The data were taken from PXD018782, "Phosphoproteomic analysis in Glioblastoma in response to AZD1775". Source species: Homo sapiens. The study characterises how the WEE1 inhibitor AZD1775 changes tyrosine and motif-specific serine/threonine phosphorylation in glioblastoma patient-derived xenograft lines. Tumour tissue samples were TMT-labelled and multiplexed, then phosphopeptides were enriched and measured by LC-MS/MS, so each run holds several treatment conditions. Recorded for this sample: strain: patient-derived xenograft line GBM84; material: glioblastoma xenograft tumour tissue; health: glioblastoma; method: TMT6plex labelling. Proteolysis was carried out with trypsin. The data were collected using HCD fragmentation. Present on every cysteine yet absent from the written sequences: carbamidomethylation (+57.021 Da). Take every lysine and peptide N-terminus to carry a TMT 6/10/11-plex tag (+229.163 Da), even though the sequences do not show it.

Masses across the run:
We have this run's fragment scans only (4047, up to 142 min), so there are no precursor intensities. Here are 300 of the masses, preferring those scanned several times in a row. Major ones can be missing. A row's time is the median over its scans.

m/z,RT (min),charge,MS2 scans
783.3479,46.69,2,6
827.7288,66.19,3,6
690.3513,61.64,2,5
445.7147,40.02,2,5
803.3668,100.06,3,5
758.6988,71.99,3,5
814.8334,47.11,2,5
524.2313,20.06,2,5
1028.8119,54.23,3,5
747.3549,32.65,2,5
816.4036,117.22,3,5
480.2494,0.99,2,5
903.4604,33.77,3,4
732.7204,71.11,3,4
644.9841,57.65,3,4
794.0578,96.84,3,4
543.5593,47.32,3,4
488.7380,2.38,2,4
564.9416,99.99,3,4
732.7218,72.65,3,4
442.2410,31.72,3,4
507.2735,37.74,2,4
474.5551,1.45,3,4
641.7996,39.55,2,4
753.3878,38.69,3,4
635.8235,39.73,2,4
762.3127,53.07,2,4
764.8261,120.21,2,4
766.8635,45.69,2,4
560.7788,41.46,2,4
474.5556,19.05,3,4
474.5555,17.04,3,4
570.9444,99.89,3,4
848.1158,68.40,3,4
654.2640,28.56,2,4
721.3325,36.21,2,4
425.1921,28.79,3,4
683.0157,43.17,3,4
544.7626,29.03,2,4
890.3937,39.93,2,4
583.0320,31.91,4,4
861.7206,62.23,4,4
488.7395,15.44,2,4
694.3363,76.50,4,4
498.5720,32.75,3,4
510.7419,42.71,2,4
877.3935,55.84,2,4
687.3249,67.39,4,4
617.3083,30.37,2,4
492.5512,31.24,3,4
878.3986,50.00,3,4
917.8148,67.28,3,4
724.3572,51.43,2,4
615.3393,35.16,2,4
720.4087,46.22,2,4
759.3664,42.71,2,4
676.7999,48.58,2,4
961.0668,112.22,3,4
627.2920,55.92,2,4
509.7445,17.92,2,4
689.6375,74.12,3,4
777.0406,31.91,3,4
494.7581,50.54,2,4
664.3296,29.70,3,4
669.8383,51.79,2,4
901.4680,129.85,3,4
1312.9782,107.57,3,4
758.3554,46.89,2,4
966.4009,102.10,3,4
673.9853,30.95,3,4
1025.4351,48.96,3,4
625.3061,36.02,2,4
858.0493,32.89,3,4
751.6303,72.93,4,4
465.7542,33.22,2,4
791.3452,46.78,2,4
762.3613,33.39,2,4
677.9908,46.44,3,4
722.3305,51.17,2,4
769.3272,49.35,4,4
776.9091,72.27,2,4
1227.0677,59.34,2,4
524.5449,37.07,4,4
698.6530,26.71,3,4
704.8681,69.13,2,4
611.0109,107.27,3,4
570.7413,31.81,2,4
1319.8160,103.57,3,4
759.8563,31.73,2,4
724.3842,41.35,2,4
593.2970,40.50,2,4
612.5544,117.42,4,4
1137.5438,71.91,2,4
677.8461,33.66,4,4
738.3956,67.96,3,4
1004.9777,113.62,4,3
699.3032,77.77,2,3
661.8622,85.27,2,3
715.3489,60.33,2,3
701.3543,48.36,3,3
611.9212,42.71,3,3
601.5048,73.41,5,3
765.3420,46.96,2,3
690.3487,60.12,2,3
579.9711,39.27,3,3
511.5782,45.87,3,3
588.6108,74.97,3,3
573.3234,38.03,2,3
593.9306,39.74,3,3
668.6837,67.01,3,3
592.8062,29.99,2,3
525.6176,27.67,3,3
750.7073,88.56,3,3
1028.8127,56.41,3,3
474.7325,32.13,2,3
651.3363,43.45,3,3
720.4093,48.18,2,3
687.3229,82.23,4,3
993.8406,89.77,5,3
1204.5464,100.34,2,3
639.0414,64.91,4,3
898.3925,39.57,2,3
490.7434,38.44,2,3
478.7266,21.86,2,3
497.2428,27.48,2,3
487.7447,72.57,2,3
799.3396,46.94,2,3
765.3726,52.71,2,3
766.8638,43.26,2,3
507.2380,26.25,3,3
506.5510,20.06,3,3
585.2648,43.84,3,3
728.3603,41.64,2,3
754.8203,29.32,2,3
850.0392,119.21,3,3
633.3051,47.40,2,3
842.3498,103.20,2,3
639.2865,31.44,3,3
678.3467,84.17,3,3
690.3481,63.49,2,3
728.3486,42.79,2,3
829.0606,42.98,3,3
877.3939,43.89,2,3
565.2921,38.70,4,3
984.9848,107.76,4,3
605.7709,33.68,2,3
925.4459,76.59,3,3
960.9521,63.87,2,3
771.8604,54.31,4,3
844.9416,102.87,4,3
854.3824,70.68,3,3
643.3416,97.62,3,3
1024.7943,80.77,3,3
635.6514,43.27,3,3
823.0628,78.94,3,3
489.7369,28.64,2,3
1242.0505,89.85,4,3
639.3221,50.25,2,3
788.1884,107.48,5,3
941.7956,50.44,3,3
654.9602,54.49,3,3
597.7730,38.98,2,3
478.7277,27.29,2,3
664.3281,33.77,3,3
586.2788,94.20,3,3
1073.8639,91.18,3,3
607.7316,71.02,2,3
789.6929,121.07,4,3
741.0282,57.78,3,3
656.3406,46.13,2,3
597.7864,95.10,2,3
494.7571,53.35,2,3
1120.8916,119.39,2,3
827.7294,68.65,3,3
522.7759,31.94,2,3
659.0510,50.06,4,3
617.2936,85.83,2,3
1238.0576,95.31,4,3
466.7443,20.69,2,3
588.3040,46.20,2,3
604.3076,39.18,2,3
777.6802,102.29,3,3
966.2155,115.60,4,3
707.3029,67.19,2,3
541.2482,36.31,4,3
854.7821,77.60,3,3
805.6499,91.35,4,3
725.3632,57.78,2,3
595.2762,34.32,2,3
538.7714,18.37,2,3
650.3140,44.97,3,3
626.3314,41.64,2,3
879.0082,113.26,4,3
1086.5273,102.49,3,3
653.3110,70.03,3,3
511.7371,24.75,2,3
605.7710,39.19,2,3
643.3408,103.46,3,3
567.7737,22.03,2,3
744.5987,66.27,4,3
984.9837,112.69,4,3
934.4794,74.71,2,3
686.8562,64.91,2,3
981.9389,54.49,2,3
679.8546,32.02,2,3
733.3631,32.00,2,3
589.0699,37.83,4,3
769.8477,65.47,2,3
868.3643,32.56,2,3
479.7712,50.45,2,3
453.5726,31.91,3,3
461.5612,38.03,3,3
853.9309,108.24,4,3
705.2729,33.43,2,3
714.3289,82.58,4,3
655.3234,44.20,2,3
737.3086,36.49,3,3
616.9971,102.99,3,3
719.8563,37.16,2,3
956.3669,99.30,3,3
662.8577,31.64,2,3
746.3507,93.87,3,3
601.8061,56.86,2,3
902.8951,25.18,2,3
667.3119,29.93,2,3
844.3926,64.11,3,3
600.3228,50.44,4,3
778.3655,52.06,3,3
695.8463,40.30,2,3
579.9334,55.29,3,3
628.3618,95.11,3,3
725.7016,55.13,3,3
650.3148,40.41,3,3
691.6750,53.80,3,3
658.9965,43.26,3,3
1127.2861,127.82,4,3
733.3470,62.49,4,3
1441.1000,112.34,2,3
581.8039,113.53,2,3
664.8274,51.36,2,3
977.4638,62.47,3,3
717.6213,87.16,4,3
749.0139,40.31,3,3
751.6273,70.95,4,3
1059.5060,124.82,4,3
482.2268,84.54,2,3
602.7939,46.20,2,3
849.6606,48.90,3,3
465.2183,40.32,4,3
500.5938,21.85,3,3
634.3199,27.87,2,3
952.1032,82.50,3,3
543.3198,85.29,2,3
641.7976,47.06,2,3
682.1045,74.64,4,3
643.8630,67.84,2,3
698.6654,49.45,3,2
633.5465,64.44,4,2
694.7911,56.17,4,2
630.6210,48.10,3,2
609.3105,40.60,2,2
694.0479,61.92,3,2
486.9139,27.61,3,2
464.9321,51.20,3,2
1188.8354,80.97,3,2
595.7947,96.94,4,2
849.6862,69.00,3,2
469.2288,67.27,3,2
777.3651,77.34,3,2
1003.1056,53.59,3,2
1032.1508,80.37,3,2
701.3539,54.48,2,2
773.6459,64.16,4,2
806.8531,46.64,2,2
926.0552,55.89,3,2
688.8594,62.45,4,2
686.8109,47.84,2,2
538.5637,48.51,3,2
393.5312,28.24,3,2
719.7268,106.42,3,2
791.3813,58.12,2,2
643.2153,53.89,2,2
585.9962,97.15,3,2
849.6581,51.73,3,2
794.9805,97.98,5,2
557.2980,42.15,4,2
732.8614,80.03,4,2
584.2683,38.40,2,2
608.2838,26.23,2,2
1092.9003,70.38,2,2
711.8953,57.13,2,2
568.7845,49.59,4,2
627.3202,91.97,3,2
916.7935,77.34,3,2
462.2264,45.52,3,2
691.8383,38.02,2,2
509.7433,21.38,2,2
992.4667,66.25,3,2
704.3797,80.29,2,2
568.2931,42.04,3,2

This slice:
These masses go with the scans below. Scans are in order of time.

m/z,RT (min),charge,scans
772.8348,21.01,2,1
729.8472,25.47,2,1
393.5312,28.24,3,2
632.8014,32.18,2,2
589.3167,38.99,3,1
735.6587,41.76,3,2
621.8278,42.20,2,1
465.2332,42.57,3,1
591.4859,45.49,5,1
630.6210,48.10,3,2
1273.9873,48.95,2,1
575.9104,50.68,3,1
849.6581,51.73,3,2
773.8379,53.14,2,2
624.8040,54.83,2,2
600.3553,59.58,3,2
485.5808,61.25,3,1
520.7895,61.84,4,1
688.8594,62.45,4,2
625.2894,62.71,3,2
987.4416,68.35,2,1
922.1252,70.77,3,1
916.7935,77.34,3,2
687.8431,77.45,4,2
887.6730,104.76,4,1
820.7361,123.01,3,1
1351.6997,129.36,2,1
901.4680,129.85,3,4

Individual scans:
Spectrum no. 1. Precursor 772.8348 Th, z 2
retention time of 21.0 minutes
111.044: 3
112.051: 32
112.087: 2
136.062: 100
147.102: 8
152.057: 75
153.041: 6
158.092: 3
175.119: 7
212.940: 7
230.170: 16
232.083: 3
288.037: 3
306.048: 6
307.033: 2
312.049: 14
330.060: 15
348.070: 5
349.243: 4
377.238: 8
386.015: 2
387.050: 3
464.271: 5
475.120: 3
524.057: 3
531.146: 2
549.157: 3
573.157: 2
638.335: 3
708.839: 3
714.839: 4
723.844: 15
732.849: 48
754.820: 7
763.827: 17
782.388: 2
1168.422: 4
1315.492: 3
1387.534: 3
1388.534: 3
Putative IDs:
* FSSSSGY(ph)GGGSSR (confidence 80%)
Peak assignments: imm R-NH3 112.087 | y1-NH3 158.092 | y1 175.119 | intact tag 230.170 | a1 349.243 | b1 377.238 | b2 464.271 | b4 638.335 | precursor-H3PO4^2 723.844 | precursor-H2O^2 763.827 | b6 782.388 | y12 1168.422

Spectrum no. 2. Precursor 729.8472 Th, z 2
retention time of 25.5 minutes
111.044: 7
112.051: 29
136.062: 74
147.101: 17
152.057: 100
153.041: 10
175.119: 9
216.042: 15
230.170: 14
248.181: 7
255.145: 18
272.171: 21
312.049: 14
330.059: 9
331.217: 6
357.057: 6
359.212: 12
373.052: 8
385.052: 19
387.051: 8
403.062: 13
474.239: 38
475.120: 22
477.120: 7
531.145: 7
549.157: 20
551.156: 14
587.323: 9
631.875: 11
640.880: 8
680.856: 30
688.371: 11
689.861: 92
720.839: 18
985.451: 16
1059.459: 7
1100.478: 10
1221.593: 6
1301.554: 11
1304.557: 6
Putative IDs:
* EDITY(ph)QQPR (confidence 99%)
Peak assignments: y1 175.119 | imm Y(ph) 216.042 | intact tag 230.170 | y2-NH3 255.145 | y2 272.171 | a1 331.217 | b1 359.212 | b2 474.239 | b3 587.323 | precursor-H3PO4^2 680.856 | b4 688.371 | precursor-H2O^2 720.839 | y7 985.451 | b6 1059.459 | y8 1100.478

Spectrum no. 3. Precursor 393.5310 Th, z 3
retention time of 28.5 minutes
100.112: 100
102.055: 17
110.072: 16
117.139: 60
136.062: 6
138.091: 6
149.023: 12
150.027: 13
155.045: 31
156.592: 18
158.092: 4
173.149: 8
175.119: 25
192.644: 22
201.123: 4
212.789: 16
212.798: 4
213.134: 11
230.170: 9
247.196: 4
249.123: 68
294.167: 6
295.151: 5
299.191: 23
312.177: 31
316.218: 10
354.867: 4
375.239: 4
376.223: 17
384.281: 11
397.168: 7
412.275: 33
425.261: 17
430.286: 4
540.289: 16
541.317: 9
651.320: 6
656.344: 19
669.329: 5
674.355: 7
Putative IDs:
* S(ph)IEDLHR (confidence 90%)
* S(ph)LEDIHR (confidence 10%)
Mass alone cannot separate the I and L versions.
Peak assignments under the best match: imm E 102.055 | imm H 110.072 | y2^2 156.592 | y1-NH3 158.092 | y1 175.119 | y3^2 213.134 | intact tag 230.170 | y2-H2O 294.167 | y2-NH3 295.151 | y2 312.177 | b1 397.168 | b2-H3PO4 412.275 | y3 425.261 | y4 540.289 | b3-H3PO4 541.317 | y5-H2O 651.320 | b4-H3PO4 656.344 | y5 669.329

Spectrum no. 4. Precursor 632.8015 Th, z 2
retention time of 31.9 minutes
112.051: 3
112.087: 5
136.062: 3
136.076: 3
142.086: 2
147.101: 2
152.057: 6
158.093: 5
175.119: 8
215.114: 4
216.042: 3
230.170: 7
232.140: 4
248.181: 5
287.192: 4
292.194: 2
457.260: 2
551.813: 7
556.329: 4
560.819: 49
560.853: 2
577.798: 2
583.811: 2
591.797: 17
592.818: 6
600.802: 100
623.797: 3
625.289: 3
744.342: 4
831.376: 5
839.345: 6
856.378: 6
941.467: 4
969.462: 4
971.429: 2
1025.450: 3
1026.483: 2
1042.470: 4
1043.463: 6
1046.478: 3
Putative IDs:
* GM(ox)SVY(ph)GLGR (confidence 90%)
Peak assignments: imm R-NH3 112.087 | imm Y 136.076 | y1-NH3 158.093 | y1 175.119 | y2-NH3 215.114 | imm Y(ph) 216.042 | intact tag 230.170 | y2 232.140 | b1 287.192 | b3-CH4SO 457.260 | b4-CH4SO 556.329 | precursor-H3PO4^2 583.811 | precursor-CH4SO^2 600.802 | precursor-H2O^2 623.797 | y6 744.342 | y7 831.376 | b6-CH4SO 856.378 | b7-CH4SO 969.462 | b8-CH4SO 1026.483

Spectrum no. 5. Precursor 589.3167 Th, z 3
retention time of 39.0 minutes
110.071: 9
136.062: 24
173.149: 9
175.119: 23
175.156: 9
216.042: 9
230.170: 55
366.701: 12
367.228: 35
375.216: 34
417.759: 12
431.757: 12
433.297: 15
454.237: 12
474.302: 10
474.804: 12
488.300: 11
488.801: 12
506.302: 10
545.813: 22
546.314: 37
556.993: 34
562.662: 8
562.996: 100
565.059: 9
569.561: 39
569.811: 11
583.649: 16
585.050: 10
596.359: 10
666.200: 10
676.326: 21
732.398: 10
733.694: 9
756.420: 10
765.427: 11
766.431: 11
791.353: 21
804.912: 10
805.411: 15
Putative IDs:
* HRPELIDY(ph)GK (confidence 99%)
Peak assignments: imm H 110.071 | imm Y(ph) 216.042 | intact tag 230.170 | b4-NH3^2 366.701 | b1 367.228 | b4^2 375.216 | b5^2 431.757 | y2 433.297 | b6^2 488.300 | b6^2 isotope 488.801 | b2-NH3 506.302 | b7^2 545.813 | y3 676.326 | b4-NH3 732.398 | y4 791.353

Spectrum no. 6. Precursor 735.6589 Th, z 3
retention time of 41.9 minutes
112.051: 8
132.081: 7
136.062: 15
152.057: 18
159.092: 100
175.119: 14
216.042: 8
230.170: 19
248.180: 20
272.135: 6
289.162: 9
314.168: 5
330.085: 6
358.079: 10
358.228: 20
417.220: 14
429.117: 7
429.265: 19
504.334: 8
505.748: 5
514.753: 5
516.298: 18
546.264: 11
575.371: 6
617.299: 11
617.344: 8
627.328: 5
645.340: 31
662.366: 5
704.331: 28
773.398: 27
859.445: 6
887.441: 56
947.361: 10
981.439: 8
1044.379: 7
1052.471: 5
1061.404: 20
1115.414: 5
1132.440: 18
Putative IDs:
* QASEQNWANY(ph)SAEQNR (confidence 99%)
Peak assignments: imm W 159.092 | y1 175.119 | imm Y(ph) 216.042 | intact tag 230.170 | y2-NH3 272.135 | y2 289.162 | NY(ph)-CO internal 330.085 | NY(ph) internal 358.079 | b1 358.228 | y3 417.220 | ANY(ph) internal 429.117 | b2 429.265 | b3 516.298 | y4 546.264 | y5 617.299 | a4 617.344 | b4-H2O 627.328 | b4 645.340 | y6 704.331 | b5 773.398 | a6 859.445 | b6 887.441 | y7 947.361 | y8-NH3 1044.379 | y8 1061.404 | y9-NH3 1115.414 | y9 1132.440

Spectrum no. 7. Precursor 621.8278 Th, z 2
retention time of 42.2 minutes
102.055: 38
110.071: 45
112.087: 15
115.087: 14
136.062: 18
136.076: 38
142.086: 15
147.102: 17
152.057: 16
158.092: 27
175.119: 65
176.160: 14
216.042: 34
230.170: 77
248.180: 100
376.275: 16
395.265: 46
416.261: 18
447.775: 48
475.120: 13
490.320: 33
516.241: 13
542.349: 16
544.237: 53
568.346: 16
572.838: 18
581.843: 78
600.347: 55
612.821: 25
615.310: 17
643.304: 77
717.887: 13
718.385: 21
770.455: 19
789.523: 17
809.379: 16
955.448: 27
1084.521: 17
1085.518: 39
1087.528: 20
Putative IDs:
* Y(ph)AVPSAGLR (confidence 99%)
Peak assignments: imm R-NH3 112.087 | imm Y 136.076 | y1-NH3 158.092 | y1 175.119 | imm Y(ph) 216.042 | intact tag 230.170 | y4 416.261 | a2 516.241 | b2 544.237 | precursor-H3PO4^2 572.838 | y6 600.347 | precursor-H2O^2 612.821 | a3 615.310 | b3 643.304 | y8 770.455 | b5-H2O 809.379 | b7 955.448

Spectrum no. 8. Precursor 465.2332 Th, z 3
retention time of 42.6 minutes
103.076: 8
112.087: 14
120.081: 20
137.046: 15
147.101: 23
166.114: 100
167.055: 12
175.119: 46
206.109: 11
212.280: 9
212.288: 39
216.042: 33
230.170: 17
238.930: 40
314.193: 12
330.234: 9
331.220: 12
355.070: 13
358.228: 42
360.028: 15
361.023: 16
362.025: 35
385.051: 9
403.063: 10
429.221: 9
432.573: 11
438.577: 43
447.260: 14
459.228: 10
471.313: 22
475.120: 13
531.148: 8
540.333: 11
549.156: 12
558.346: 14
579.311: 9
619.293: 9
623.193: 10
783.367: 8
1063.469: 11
Putative IDs:
* QLSY(ph)FDRR (confidence 99%)
Peak assignments: imm R-NH3 112.087 | imm F 120.081 | y2^2 166.114 | y1 175.119 | imm Y(ph) 216.042 | intact tag 230.170 | y2-NH3 314.193 | a1 330.234 | y2 331.220 | b1 358.228 | y3-NH3 429.221 | precursor-H3PO4^3 432.573 | precursor-H2O^3 459.228 | b2 471.313 | b3-H2O 540.333 | b3 558.346 | b4-H2O 783.367 | b6 1063.469

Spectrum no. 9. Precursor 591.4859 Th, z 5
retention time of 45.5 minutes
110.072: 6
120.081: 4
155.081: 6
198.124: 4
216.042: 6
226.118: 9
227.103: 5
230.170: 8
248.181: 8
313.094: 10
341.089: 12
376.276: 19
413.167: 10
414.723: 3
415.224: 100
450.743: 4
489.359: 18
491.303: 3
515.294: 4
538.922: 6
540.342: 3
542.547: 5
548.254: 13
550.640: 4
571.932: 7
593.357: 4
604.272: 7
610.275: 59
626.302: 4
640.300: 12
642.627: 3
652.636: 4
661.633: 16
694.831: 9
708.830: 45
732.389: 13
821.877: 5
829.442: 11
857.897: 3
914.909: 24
Putative IDs:
* YCRPESQEHPEADPGAAPY(ph)LK (confidence 99%)
Peak assignments: imm H 110.072 | PG internal 155.081 | imm Y(ph) 216.042 | PGA internal 226.118 | PE internal 227.103 | intact tag 230.170 | PY(ph)-CO internal 313.094 | PY(ph) internal 341.089 | y1 376.276 | PEAD internal 413.167 | y4^2 415.224 | y5^2 450.743 | y2 489.359 | b11^3 548.254 | b12^3 571.932 | b13^3 610.275 | b8^2 640.300 | b14^3 642.627 | b15^3 661.633 | b9^2 708.830 | y3 732.389 | b11^2 821.877 | y4 829.442 | b13^2 914.909

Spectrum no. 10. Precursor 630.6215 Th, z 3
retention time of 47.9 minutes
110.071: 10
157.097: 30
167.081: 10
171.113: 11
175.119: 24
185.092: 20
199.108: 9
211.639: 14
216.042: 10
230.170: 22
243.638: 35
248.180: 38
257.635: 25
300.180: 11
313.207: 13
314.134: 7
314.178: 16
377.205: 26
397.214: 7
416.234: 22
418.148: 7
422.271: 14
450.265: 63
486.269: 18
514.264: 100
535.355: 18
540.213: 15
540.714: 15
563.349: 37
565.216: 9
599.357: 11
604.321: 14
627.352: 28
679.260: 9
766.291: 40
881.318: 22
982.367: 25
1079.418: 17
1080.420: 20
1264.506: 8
Putative IDs:
* M(ox)HLPSPTDSNFY(ph)R (confidence 99%)
Peak assignments: imm H 110.071 | PS-CO internal 157.097 | PS-H2O internal 167.081 | PT-CO internal 171.113 | y1 175.119 | PS internal 185.092 | PT internal 199.108 | imm Y(ph) 216.042 | intact tag 230.170 | b2^2 257.635 | PTD internal 314.134 | b3^2 314.178 | b1 377.205 | b5-H2O^2 397.214 | y2 418.148 | b2-CH4SO 450.265 | a2 486.269 | b2 514.264 | y8^2 540.213 | y8^2 isotope 540.714 | b3-CH4SO 563.349 | y3 565.216 | a3 599.357 | b3 627.352 | y4 679.260 | y5 766.291 | y6 881.318 | y7 982.367 | y8 1079.418 | y8 isotope 1080.420

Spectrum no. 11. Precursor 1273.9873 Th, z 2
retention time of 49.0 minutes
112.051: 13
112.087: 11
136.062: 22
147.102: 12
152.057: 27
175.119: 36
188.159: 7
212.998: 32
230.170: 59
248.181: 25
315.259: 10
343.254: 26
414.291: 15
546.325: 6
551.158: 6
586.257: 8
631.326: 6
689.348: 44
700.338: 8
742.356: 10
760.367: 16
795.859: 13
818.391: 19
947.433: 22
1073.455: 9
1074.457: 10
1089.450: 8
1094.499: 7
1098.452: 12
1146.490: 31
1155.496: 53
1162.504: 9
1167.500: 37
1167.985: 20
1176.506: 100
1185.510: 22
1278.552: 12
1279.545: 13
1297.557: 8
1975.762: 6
Putative IDs:
* IACDEEFS(ph)DS(ph)EDEGEGGRR (confidence 99%)
Peak assignments: imm R-NH3 112.087 | y1 175.119 | intact tag 230.170 | a1 315.259 | b1 343.254 | b2 414.291 | a3 546.325 | y6 631.326 | b4 689.348 | y7-H2O 742.356 | y7 760.367 | b5 818.391 | b6 947.433 | y10-H3PO4 1073.455 | y10-H3PO4 isotope 1074.457 | b7 1094.499 | b9-H3PO4 1278.552 | b9-H3PO4 isotope 1279.545

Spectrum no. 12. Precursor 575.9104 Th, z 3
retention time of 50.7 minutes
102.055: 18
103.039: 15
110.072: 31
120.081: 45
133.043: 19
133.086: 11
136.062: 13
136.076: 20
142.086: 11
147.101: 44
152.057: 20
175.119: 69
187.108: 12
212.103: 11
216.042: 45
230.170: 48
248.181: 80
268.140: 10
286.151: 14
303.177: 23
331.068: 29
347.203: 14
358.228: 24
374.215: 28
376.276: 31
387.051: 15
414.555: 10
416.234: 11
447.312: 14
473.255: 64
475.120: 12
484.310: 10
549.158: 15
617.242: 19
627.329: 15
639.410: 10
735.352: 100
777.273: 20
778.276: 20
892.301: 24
Putative IDs:
* QDFDVDCY(ph)AQR (confidence 99%)
Peak assignments: imm F 120.081 | imm C(cam) 133.043 | imm Y 136.076 | y1 175.119 | imm Y(ph) 216.042 | intact tag 230.170 | y2-NH3 286.151 | y2 303.177 | b1 358.228 | y3 374.215 | b2 473.255 | y4 617.242 | b4 735.352 | y5 777.273 | y5 isotope 778.276 | y6 892.301

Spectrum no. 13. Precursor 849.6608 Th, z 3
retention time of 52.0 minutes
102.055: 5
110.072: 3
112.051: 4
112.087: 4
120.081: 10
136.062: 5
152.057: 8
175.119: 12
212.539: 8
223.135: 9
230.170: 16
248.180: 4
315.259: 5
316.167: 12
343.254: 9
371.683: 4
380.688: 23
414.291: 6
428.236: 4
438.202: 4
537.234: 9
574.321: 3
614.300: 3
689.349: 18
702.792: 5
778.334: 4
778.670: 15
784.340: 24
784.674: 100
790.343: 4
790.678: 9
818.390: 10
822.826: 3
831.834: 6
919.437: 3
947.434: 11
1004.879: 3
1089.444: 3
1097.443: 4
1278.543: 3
Same neutral mass as scan 11, at another charge, but 3 min later. Shared peaks include scan 11's b1, b2, b4, b5, b6 and y1.
Putative IDs:
* IACDEEFS(ph)DS(ph)EDEGEGGRR (confidence 99%)
Peak assignments: imm E 102.055 | imm R-NH3 112.087 | imm F 120.081 | y1 175.119 | y4^2 223.135 | intact tag 230.170 | a1 315.259 | y6^2 316.167 | b1 343.254 | y7-H2O^2 371.683 | y7^2 380.688 | b2 414.291 | y4-NH3 428.236 | y8^2 438.202 | y10-H3PO4^2 537.234 | b3 574.321 | y6-NH3 614.300 | b4 689.349 | b5 818.390 | a6 919.437 | b6 947.434 | b9-H3PO4 1278.543

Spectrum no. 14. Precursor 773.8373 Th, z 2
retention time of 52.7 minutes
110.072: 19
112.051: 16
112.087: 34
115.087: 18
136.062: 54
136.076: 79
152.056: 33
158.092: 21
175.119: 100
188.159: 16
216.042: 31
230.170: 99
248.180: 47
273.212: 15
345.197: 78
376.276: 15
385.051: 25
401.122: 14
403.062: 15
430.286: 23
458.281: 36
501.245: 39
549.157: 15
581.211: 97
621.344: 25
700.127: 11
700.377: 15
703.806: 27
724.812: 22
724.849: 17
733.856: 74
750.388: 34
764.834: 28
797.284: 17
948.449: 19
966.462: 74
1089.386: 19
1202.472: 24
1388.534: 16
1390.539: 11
Putative IDs:
* DIYETDYY(ph)R (confidence 95%)
Peak assignments: imm R-NH3 112.087 | imm Y 136.076 | y1-NH3 158.092 | y1 175.119 | imm Y(ph) 216.042 | intact tag 230.170 | b1 345.197 | y2-NH3 401.122 | a2 430.286 | b2 458.281 | y3 581.211 | b3 621.344 | precursor-H3PO4^2 724.849 | b4 750.388 | precursor-H2O^2 764.834 | y5 797.284 | b6-H2O 948.449 | b6 966.462 | y7 1089.386 | y8 1202.472

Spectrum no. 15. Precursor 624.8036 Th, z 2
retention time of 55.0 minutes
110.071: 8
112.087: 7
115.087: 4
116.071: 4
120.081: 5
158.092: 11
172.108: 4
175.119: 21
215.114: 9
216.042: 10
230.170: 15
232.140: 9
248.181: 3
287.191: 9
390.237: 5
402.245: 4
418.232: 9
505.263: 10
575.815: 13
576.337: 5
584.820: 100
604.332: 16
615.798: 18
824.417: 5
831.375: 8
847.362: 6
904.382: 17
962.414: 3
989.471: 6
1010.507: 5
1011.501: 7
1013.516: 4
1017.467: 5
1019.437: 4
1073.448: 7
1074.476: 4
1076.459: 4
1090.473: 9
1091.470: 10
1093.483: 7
Against scan 4, the neutral mass is about 16.00 Da lighter. Recurring here: that scan's b1, y1, y2 and y7.
Putative IDs:
* GMSVY(ph)GLGR (confidence 99%)
Peak assignments: imm R-NH3 112.087 | y1-NH3 158.092 | y1 175.119 | y2-NH3 215.114 | imm Y(ph) 216.042 | intact tag 230.170 | y2 232.140 | b1 287.191 | a2 390.237 | y4 402.245 | b2 418.232 | b3 505.263 | precursor-H3PO4^2 575.815 | a4 576.337 | b4 604.332 | precursor-H2O^2 615.798 | y7 831.375 | b5 847.362 | b6 904.382 | y8 962.414 | a7 989.471 | b7 1017.467

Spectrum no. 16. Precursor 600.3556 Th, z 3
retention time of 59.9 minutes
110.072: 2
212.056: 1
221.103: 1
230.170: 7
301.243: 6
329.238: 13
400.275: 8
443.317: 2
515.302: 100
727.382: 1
Putative IDs: not identified

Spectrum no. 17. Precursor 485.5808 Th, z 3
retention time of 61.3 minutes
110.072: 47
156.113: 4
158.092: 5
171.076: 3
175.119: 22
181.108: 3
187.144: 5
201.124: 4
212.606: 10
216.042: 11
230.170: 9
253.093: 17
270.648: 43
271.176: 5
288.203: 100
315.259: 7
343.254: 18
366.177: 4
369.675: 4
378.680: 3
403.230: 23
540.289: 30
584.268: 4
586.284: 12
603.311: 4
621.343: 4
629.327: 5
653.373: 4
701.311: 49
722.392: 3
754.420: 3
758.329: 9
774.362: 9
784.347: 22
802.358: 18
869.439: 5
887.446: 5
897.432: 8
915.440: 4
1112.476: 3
Putative IDs:
* IY(ph)DTIHDIR (confidence 99%)
Peak assignments: imm H 110.072 | y1-NH3 158.092 | y1 175.119 | imm Y(ph) 216.042 | intact tag 230.170 | HD internal 253.093 | y4^2 270.648 | y2-NH3 271.176 | y2 288.203 | a1 315.259 | b1 343.254 | IHD internal 366.177 | y3 403.230 | y4 540.289 | b7^2 584.268 | b2 586.284 | y5 653.373 | b3 701.311 | y6 754.420 | a4 774.362 | b4-H2O 784.347 | b4 802.358 | y7 869.439 | a5 887.446 | b5-H2O 897.432 | b5 915.440 | y8 1112.476

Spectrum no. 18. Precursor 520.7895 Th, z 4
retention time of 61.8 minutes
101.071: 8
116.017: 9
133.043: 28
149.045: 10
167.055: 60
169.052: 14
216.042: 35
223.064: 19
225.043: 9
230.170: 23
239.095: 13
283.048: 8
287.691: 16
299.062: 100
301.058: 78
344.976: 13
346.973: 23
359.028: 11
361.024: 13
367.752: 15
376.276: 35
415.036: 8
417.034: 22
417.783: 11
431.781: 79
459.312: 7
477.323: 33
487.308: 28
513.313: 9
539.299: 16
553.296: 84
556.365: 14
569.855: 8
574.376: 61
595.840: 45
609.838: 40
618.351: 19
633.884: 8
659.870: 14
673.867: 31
Putative IDs:
* FKQY(ph)LQCPTK (confidence 99%)
Peak assignments: imm Q 101.071 | imm C(cam) 133.043 | imm Y(ph) 216.042 | intact tag 230.170 | y3^2 287.691 | b2^2 367.752 | y1 376.276 | b3^2 431.781 | y2-H2O 459.312 | y2 477.323 | b4^2 553.296 | y3-H2O 556.365 | y3 574.376 | b5^2 609.838 | b6^2 673.867

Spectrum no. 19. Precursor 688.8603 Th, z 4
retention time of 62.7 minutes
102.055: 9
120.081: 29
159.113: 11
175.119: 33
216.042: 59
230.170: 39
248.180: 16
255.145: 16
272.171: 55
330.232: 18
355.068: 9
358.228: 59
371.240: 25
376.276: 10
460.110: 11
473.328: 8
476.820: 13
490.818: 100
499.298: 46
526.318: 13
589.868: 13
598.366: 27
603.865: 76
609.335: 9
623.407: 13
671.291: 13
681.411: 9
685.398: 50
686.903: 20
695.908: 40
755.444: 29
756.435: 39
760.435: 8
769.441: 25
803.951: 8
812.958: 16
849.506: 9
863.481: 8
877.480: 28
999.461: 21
Putative IDs:
* QPAPKPEPSFSEY(ph)ASVQVPR (confidence 99%)
Peak assignments: imm E 102.055 | imm F 120.081 | y1 175.119 | imm Y(ph) 216.042 | intact tag 230.170 | y2-NH3 255.145 | y2 272.171 | a1 330.232 | b1 358.228 | y3 371.240 | SEY(ph) internal 460.110 | b5^2 490.818 | y4 499.298 | b3 526.318 | y5 598.366 | b7^2 603.865 | PAPK internal 623.407 | PKPE internal 681.411 | y6 685.398 | b9-H2O^2 686.903 | b9^2 695.908 | y7 756.435 | b10-H2O^2 760.435 | b10^2 769.441 | b11-H2O^2 803.951 | b11^2 812.958 | PAPKPE internal 849.506 | b12^2 877.480 | y8 999.461

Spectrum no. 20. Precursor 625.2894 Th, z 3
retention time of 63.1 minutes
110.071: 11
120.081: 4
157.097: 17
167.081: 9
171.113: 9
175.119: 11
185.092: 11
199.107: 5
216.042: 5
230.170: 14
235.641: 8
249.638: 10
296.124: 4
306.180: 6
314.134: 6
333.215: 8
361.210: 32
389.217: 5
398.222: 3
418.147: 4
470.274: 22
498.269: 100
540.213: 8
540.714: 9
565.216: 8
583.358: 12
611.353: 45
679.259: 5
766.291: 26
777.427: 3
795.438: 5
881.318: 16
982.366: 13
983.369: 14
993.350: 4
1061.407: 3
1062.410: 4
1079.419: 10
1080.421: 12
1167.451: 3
Compared with scan 10, the neutral mass is about 16.00 Da lighter. Shared peaks include scan 10's y2, y3, y4, y5, y6, y7, y8 and y8^2. Shifted by that mass, divided by the ion's charge: scan 10's b1 to 361.210, b2 to 498.269, b2^2 to 249.638, b3 to 611.353, b3^2 to 306.180.
Putative IDs:
* MHLPSPTDSNFY(ph)R (confidence 99%)
Peak assignments: imm H 110.071 | imm F 120.081 | PS-CO internal 157.097 | PS-H2O internal 167.081 | PT-CO internal 171.113 | y1 175.119 | PS internal 185.092 | PT internal 199.107 | imm Y(ph) 216.042 | intact tag 230.170 | b2^2 249.638 | PTD-H2O internal 296.124 | b3^2 306.180 | PTD internal 314.134 | a1 333.215 | b1 361.210 | b5-H2O^2 389.217 | b5^2 398.222 | y2 418.147 | a2 470.274 | b2 498.269 | y8^2 540.213 | y8^2 isotope 540.714 | y3 565.216 | a3 583.358 | b3 611.353 | y4 679.259 | y5 766.291 | b5-H2O 777.427 | b5 795.438 | y6 881.318 | y7 982.366 | y7 isotope 983.369 | y8-H2O 1061.407 | y8-H2O isotope 1062.410 | y8 1079.419 | y8 isotope 1080.421

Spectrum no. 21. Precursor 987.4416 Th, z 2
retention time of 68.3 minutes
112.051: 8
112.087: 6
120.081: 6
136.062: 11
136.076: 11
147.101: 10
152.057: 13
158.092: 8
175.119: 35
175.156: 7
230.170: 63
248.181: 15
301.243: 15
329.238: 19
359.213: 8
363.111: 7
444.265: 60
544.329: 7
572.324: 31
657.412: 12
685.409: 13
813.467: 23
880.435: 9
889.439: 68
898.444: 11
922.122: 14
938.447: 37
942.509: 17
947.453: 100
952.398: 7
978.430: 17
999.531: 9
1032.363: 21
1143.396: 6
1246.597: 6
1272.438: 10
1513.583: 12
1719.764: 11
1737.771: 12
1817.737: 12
Putative IDs:
* VDQLQEGCSY(ph)YFR (confidence 50%)
* VDQLQEGCSYY(ph)FR (confidence 45%)
The peaks do not settle the modification site.
Peak assignments under the best match: imm R-NH3 112.087 | imm F 120.081 | imm Y 136.076 | y1-NH3 158.092 | y1 175.119 | intact tag 230.170 | a1 301.243 | b1 329.238 | b2 444.265 | a3 544.329 | b3 572.324 | a4 657.412 | b4 685.409 | b5 813.467 | precursor-H3PO4^2 938.447 | b6 942.509 | precursor-H2O^2 978.430 | b7 999.531 | y7 1032.363 | y8-H2O 1143.396 | b9 1246.597 | y9-NH3 1272.438 | y11-NH3 1513.583

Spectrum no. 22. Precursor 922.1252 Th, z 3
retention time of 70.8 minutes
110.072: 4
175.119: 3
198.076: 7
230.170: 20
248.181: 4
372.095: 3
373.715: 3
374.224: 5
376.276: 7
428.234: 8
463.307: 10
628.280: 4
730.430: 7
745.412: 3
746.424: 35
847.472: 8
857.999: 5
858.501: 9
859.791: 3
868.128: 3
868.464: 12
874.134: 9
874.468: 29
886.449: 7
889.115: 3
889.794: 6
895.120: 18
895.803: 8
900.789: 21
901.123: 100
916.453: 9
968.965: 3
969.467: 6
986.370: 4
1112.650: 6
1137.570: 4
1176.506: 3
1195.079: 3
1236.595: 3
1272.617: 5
Putative IDs:
* M(ox)DY(ph)GEELRSPITSLTPGESK (confidence 85%)
Peak assignments: intact tag 230.170 | y5^2 373.715 | y1 376.276 | b2-CH4SO 428.234 | y2 463.307 | y5 746.424 | y6 847.472 | y14^2 857.999 | y14^2 isotope 858.501 | precursor-CH4SO^3 900.789 | precursor-NH3^3 916.453 | b6-CH4SO 986.370

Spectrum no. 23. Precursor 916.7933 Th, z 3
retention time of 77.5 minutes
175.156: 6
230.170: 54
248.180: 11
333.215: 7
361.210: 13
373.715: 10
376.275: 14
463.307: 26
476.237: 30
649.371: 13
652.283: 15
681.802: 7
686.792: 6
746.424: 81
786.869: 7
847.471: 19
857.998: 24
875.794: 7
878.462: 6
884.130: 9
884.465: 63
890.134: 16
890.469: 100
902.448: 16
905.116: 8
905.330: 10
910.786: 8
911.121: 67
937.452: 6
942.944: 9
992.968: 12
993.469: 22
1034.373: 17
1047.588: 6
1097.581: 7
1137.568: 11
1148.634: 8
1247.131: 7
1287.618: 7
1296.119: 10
Compared with scan 22, the neutral mass is about 16.00 Da lighter. Shared peaks include that scan's y1, y2, y5, y5^2, y6 and y14^2.
Putative IDs:
* MDY(ph)GEELRSPITSLTPGESK (confidence 99%)
Peak assignments: intact tag 230.170 | a1 333.215 | b1 361.210 | y5^2 373.715 | y1 376.275 | y2 463.307 | b2 476.237 | y4 649.371 | b8^2 652.283 | b9-H2O^2 686.792 | y5 746.424 | y6 847.471 | y14^2 857.998 | precursor-H3PO4^3 884.130 | b5 905.330 | precursor-H2O^3 910.786 | precursor-NH3^3 911.121 | b14-NH3^2 942.944 | b15-H2O^2 992.968 | b15-H2O^2 isotope 993.469 | b6 1034.373 | y8 1047.588 | y9 1148.634

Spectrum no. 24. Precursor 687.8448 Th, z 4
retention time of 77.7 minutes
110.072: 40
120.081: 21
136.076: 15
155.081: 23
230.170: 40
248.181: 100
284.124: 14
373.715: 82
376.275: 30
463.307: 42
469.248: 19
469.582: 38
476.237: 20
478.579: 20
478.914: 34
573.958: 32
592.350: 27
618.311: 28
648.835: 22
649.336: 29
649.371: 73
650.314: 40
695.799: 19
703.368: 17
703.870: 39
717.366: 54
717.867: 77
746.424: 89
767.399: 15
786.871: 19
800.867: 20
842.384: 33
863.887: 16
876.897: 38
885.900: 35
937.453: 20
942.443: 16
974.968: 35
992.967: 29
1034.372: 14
Same neutral mass as scan 23, in a different charge state and at about the same time. Recurring here: scan 23's b2, b6, y1, y2, y4, y5 and y5^2.
Putative IDs:
* MDY(ph)GEELRSPITSLTPGESK (confidence 90%)
Peak assignments: imm Y 136.076 | intact tag 230.170 | PGE internal 284.124 | y5^2 373.715 | y1 376.275 | y2 463.307 | b2 476.237 | y3 592.350 | y4 649.371 | b9^2 695.799 | y5 746.424 | b11^2 800.867 | b12-H2O^2 842.384 | b13-H2O^2 885.900 | b14-H2O^2 942.443 | b15-H2O^2 992.967 | b6 1034.372

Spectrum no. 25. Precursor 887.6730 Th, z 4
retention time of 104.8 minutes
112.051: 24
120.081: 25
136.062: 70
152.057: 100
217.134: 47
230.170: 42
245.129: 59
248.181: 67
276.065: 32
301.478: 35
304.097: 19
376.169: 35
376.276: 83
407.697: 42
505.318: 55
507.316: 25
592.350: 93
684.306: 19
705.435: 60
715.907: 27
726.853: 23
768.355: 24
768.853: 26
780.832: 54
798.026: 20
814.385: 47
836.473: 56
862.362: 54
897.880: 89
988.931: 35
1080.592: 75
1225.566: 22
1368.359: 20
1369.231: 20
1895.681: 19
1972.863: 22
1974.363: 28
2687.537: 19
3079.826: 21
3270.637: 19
Putative IDs:
* TDYEY(ph)QHSNLYAISAMDGVPFMISEK (confidence 50%)
* TDY(ph)EYQHSNLYAISAMDGVPFMISEK (confidence 35%)
The peaks do not settle the modification site.
Peak assignments under the best match: imm F 120.081 | PF-CO internal 217.134 | intact tag 230.170 | PF internal 245.129 | MDG internal 304.097 | PFM internal 376.169 | y1 376.276 | y2 505.318 | y3 592.350 | y4 705.435 | b10^2 780.832 | y5 836.473 | b11^2 862.362 | b12^2 897.880 | b14-H2O^2 988.931 | y7 1080.592

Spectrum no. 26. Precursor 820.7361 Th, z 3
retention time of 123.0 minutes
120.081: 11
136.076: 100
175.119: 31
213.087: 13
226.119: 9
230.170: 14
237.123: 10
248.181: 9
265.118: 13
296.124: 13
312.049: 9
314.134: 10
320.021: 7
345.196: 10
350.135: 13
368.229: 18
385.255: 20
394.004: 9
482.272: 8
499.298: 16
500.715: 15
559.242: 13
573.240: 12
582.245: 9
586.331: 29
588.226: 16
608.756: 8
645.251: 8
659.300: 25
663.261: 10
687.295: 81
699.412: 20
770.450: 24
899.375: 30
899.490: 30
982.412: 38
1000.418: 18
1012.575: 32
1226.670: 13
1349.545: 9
Putative IDs:
* DY(ph)VPDTYADVIEALSNPIR (confidence 99%)
Peak assignments: imm Y 136.076 | y1 175.119 | PD internal 213.087 | intact tag 230.170 | TY-CO internal 237.123 | TY internal 265.118 | PDT-H2O internal 296.124 | PDT internal 314.134 | b1 345.196 | YAD internal 350.135 | y3-NH3 368.229 | y3 385.255 | y4-NH3 482.272 | y4 499.298 | y5 586.331 | b2 588.226 | a3 659.300 | PDTYAD internal 663.261 | b3 687.295 | y6 699.412 | y7 770.450 | b5 899.375 | y8 899.490 | b6-H2O 982.412 | b6 1000.418 | y9 1012.575 | y11 1226.670 | b9 1349.545

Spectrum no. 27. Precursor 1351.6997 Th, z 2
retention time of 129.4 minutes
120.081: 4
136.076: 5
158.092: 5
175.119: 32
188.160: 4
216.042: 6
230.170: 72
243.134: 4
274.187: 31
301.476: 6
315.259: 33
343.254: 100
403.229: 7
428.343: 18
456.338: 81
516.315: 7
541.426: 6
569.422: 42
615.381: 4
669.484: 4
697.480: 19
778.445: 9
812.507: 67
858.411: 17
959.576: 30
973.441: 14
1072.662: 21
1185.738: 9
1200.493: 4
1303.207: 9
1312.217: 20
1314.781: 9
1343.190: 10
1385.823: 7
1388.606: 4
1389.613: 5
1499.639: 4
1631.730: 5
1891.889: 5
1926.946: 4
Putative IDs:
* LIIQDFILEATQDDY(ph)VLEVR (confidence 99%)
Peak assignments: imm F 120.081 | imm Y 136.076 | y1-NH3 158.092 | y1 175.119 | imm Y(ph) 216.042 | intact tag 230.170 | LE internal 243.134 | y2 274.187 | a1 315.259 | b1 343.254 | y3 403.229 | a2 428.343 | b2 456.338 | y4 516.315 | a3 541.426 | b3 569.422 | y5 615.381 | a4 669.484 | b4 697.480 | b5 812.507 | y6 858.411 | b6 959.576 | y7 973.441 | b7 1072.662 | b8 1185.738 | b9 1314.781 | precursor-NH3^2 1343.190 | b10 1385.823 | y11 1388.606 | y11 isotope 1389.613 | y12-H2O 1499.639

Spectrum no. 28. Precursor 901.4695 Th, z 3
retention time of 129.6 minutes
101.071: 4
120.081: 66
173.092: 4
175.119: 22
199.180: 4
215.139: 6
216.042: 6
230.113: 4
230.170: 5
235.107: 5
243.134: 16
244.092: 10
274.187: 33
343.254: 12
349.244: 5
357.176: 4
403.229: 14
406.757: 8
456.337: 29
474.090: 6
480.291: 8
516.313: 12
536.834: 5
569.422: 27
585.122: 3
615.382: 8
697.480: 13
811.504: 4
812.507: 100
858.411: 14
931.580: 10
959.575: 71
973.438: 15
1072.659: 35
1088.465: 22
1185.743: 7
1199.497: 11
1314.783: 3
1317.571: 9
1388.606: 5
Same neutral mass as scan 27, in a different charge state and at about the same time. Shared peaks include that scan's y1, y2, y3, y4, y5, y6, y7 and y11.
Putative IDs:
* LIIQDFILEATQDDY(ph)VLEVR (confidence 99%)
Peak assignments: imm Q 101.071 | imm F 120.081 | AT internal 173.092 | y1 175.119 | LE-CO internal 215.139 | imm Y(ph) 216.042 | TQ internal 230.113 | intact tag 230.170 | LE internal 243.134 | QD internal 244.092 | y2 274.187 | b1 343.254 | IQD internal 357.176 | y3 403.229 | b2 456.337 | DDY(ph) internal 474.090 | y4 516.313 | b3 569.422 | y5 615.382 | b4 697.480 | b5 812.507 | y6 858.411 | a6 931.580 | b6 959.575 | y7 973.438 | b7 1072.659 | y8 1088.465 | b8 1185.743 | y9-NH3 1199.497 | b9 1314.783 | y10 1317.571 | y11 1388.606

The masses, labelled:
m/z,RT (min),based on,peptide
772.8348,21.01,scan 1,FSSSSGY(ph)GGGSSR (uncertain)
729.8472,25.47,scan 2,EDITY(ph)QQPR
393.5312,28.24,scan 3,S(ph)IEDLHR
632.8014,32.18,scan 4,GM(ox)SVY(ph)GLGR
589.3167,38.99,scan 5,HRPELIDY(ph)GK
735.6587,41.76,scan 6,QASEQNWANY(ph)SAEQNR
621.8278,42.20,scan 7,Y(ph)AVPSAGLR
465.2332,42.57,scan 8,QLSY(ph)FDRR
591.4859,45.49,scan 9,YCRPESQEHPEADPGAAPY(ph)LK
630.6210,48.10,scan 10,M(ox)HLPSPTDSNFY(ph)R
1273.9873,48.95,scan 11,IACDEEFS(ph)DS(ph)EDEGEGGRR
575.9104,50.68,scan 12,QDFDVDCY(ph)AQR
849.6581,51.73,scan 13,IACDEEFS(ph)DS(ph)EDEGEGGRR
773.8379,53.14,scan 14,DIYETDYY(ph)R
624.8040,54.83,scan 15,GMSVY(ph)GLGR
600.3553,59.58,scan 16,no label
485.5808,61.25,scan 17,IY(ph)DTIHDIR
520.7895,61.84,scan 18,FKQY(ph)LQCPTK
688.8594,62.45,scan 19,QPAPKPEPSFSEY(ph)ASVQVPR
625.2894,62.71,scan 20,MHLPSPTDSNFY(ph)R
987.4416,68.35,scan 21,VDQLQEGCSY(ph)YFR (site uncertain)
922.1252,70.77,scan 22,M(ox)DY(ph)GEELRSPITSLTPGESK
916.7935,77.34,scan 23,MDY(ph)GEELRSPITSLTPGESK
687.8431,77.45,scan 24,MDY(ph)GEELRSPITSLTPGESK
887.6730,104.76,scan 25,TDYEY(ph)QHSNLYAISAMDGVPFMISEK (site uncertain)
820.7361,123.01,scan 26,DY(ph)VPDTYADVIEALSNPIR
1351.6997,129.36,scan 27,LIIQDFILEATQDDY(ph)VLEVR
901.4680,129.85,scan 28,LIIQDFILEATQDDY(ph)VLEVR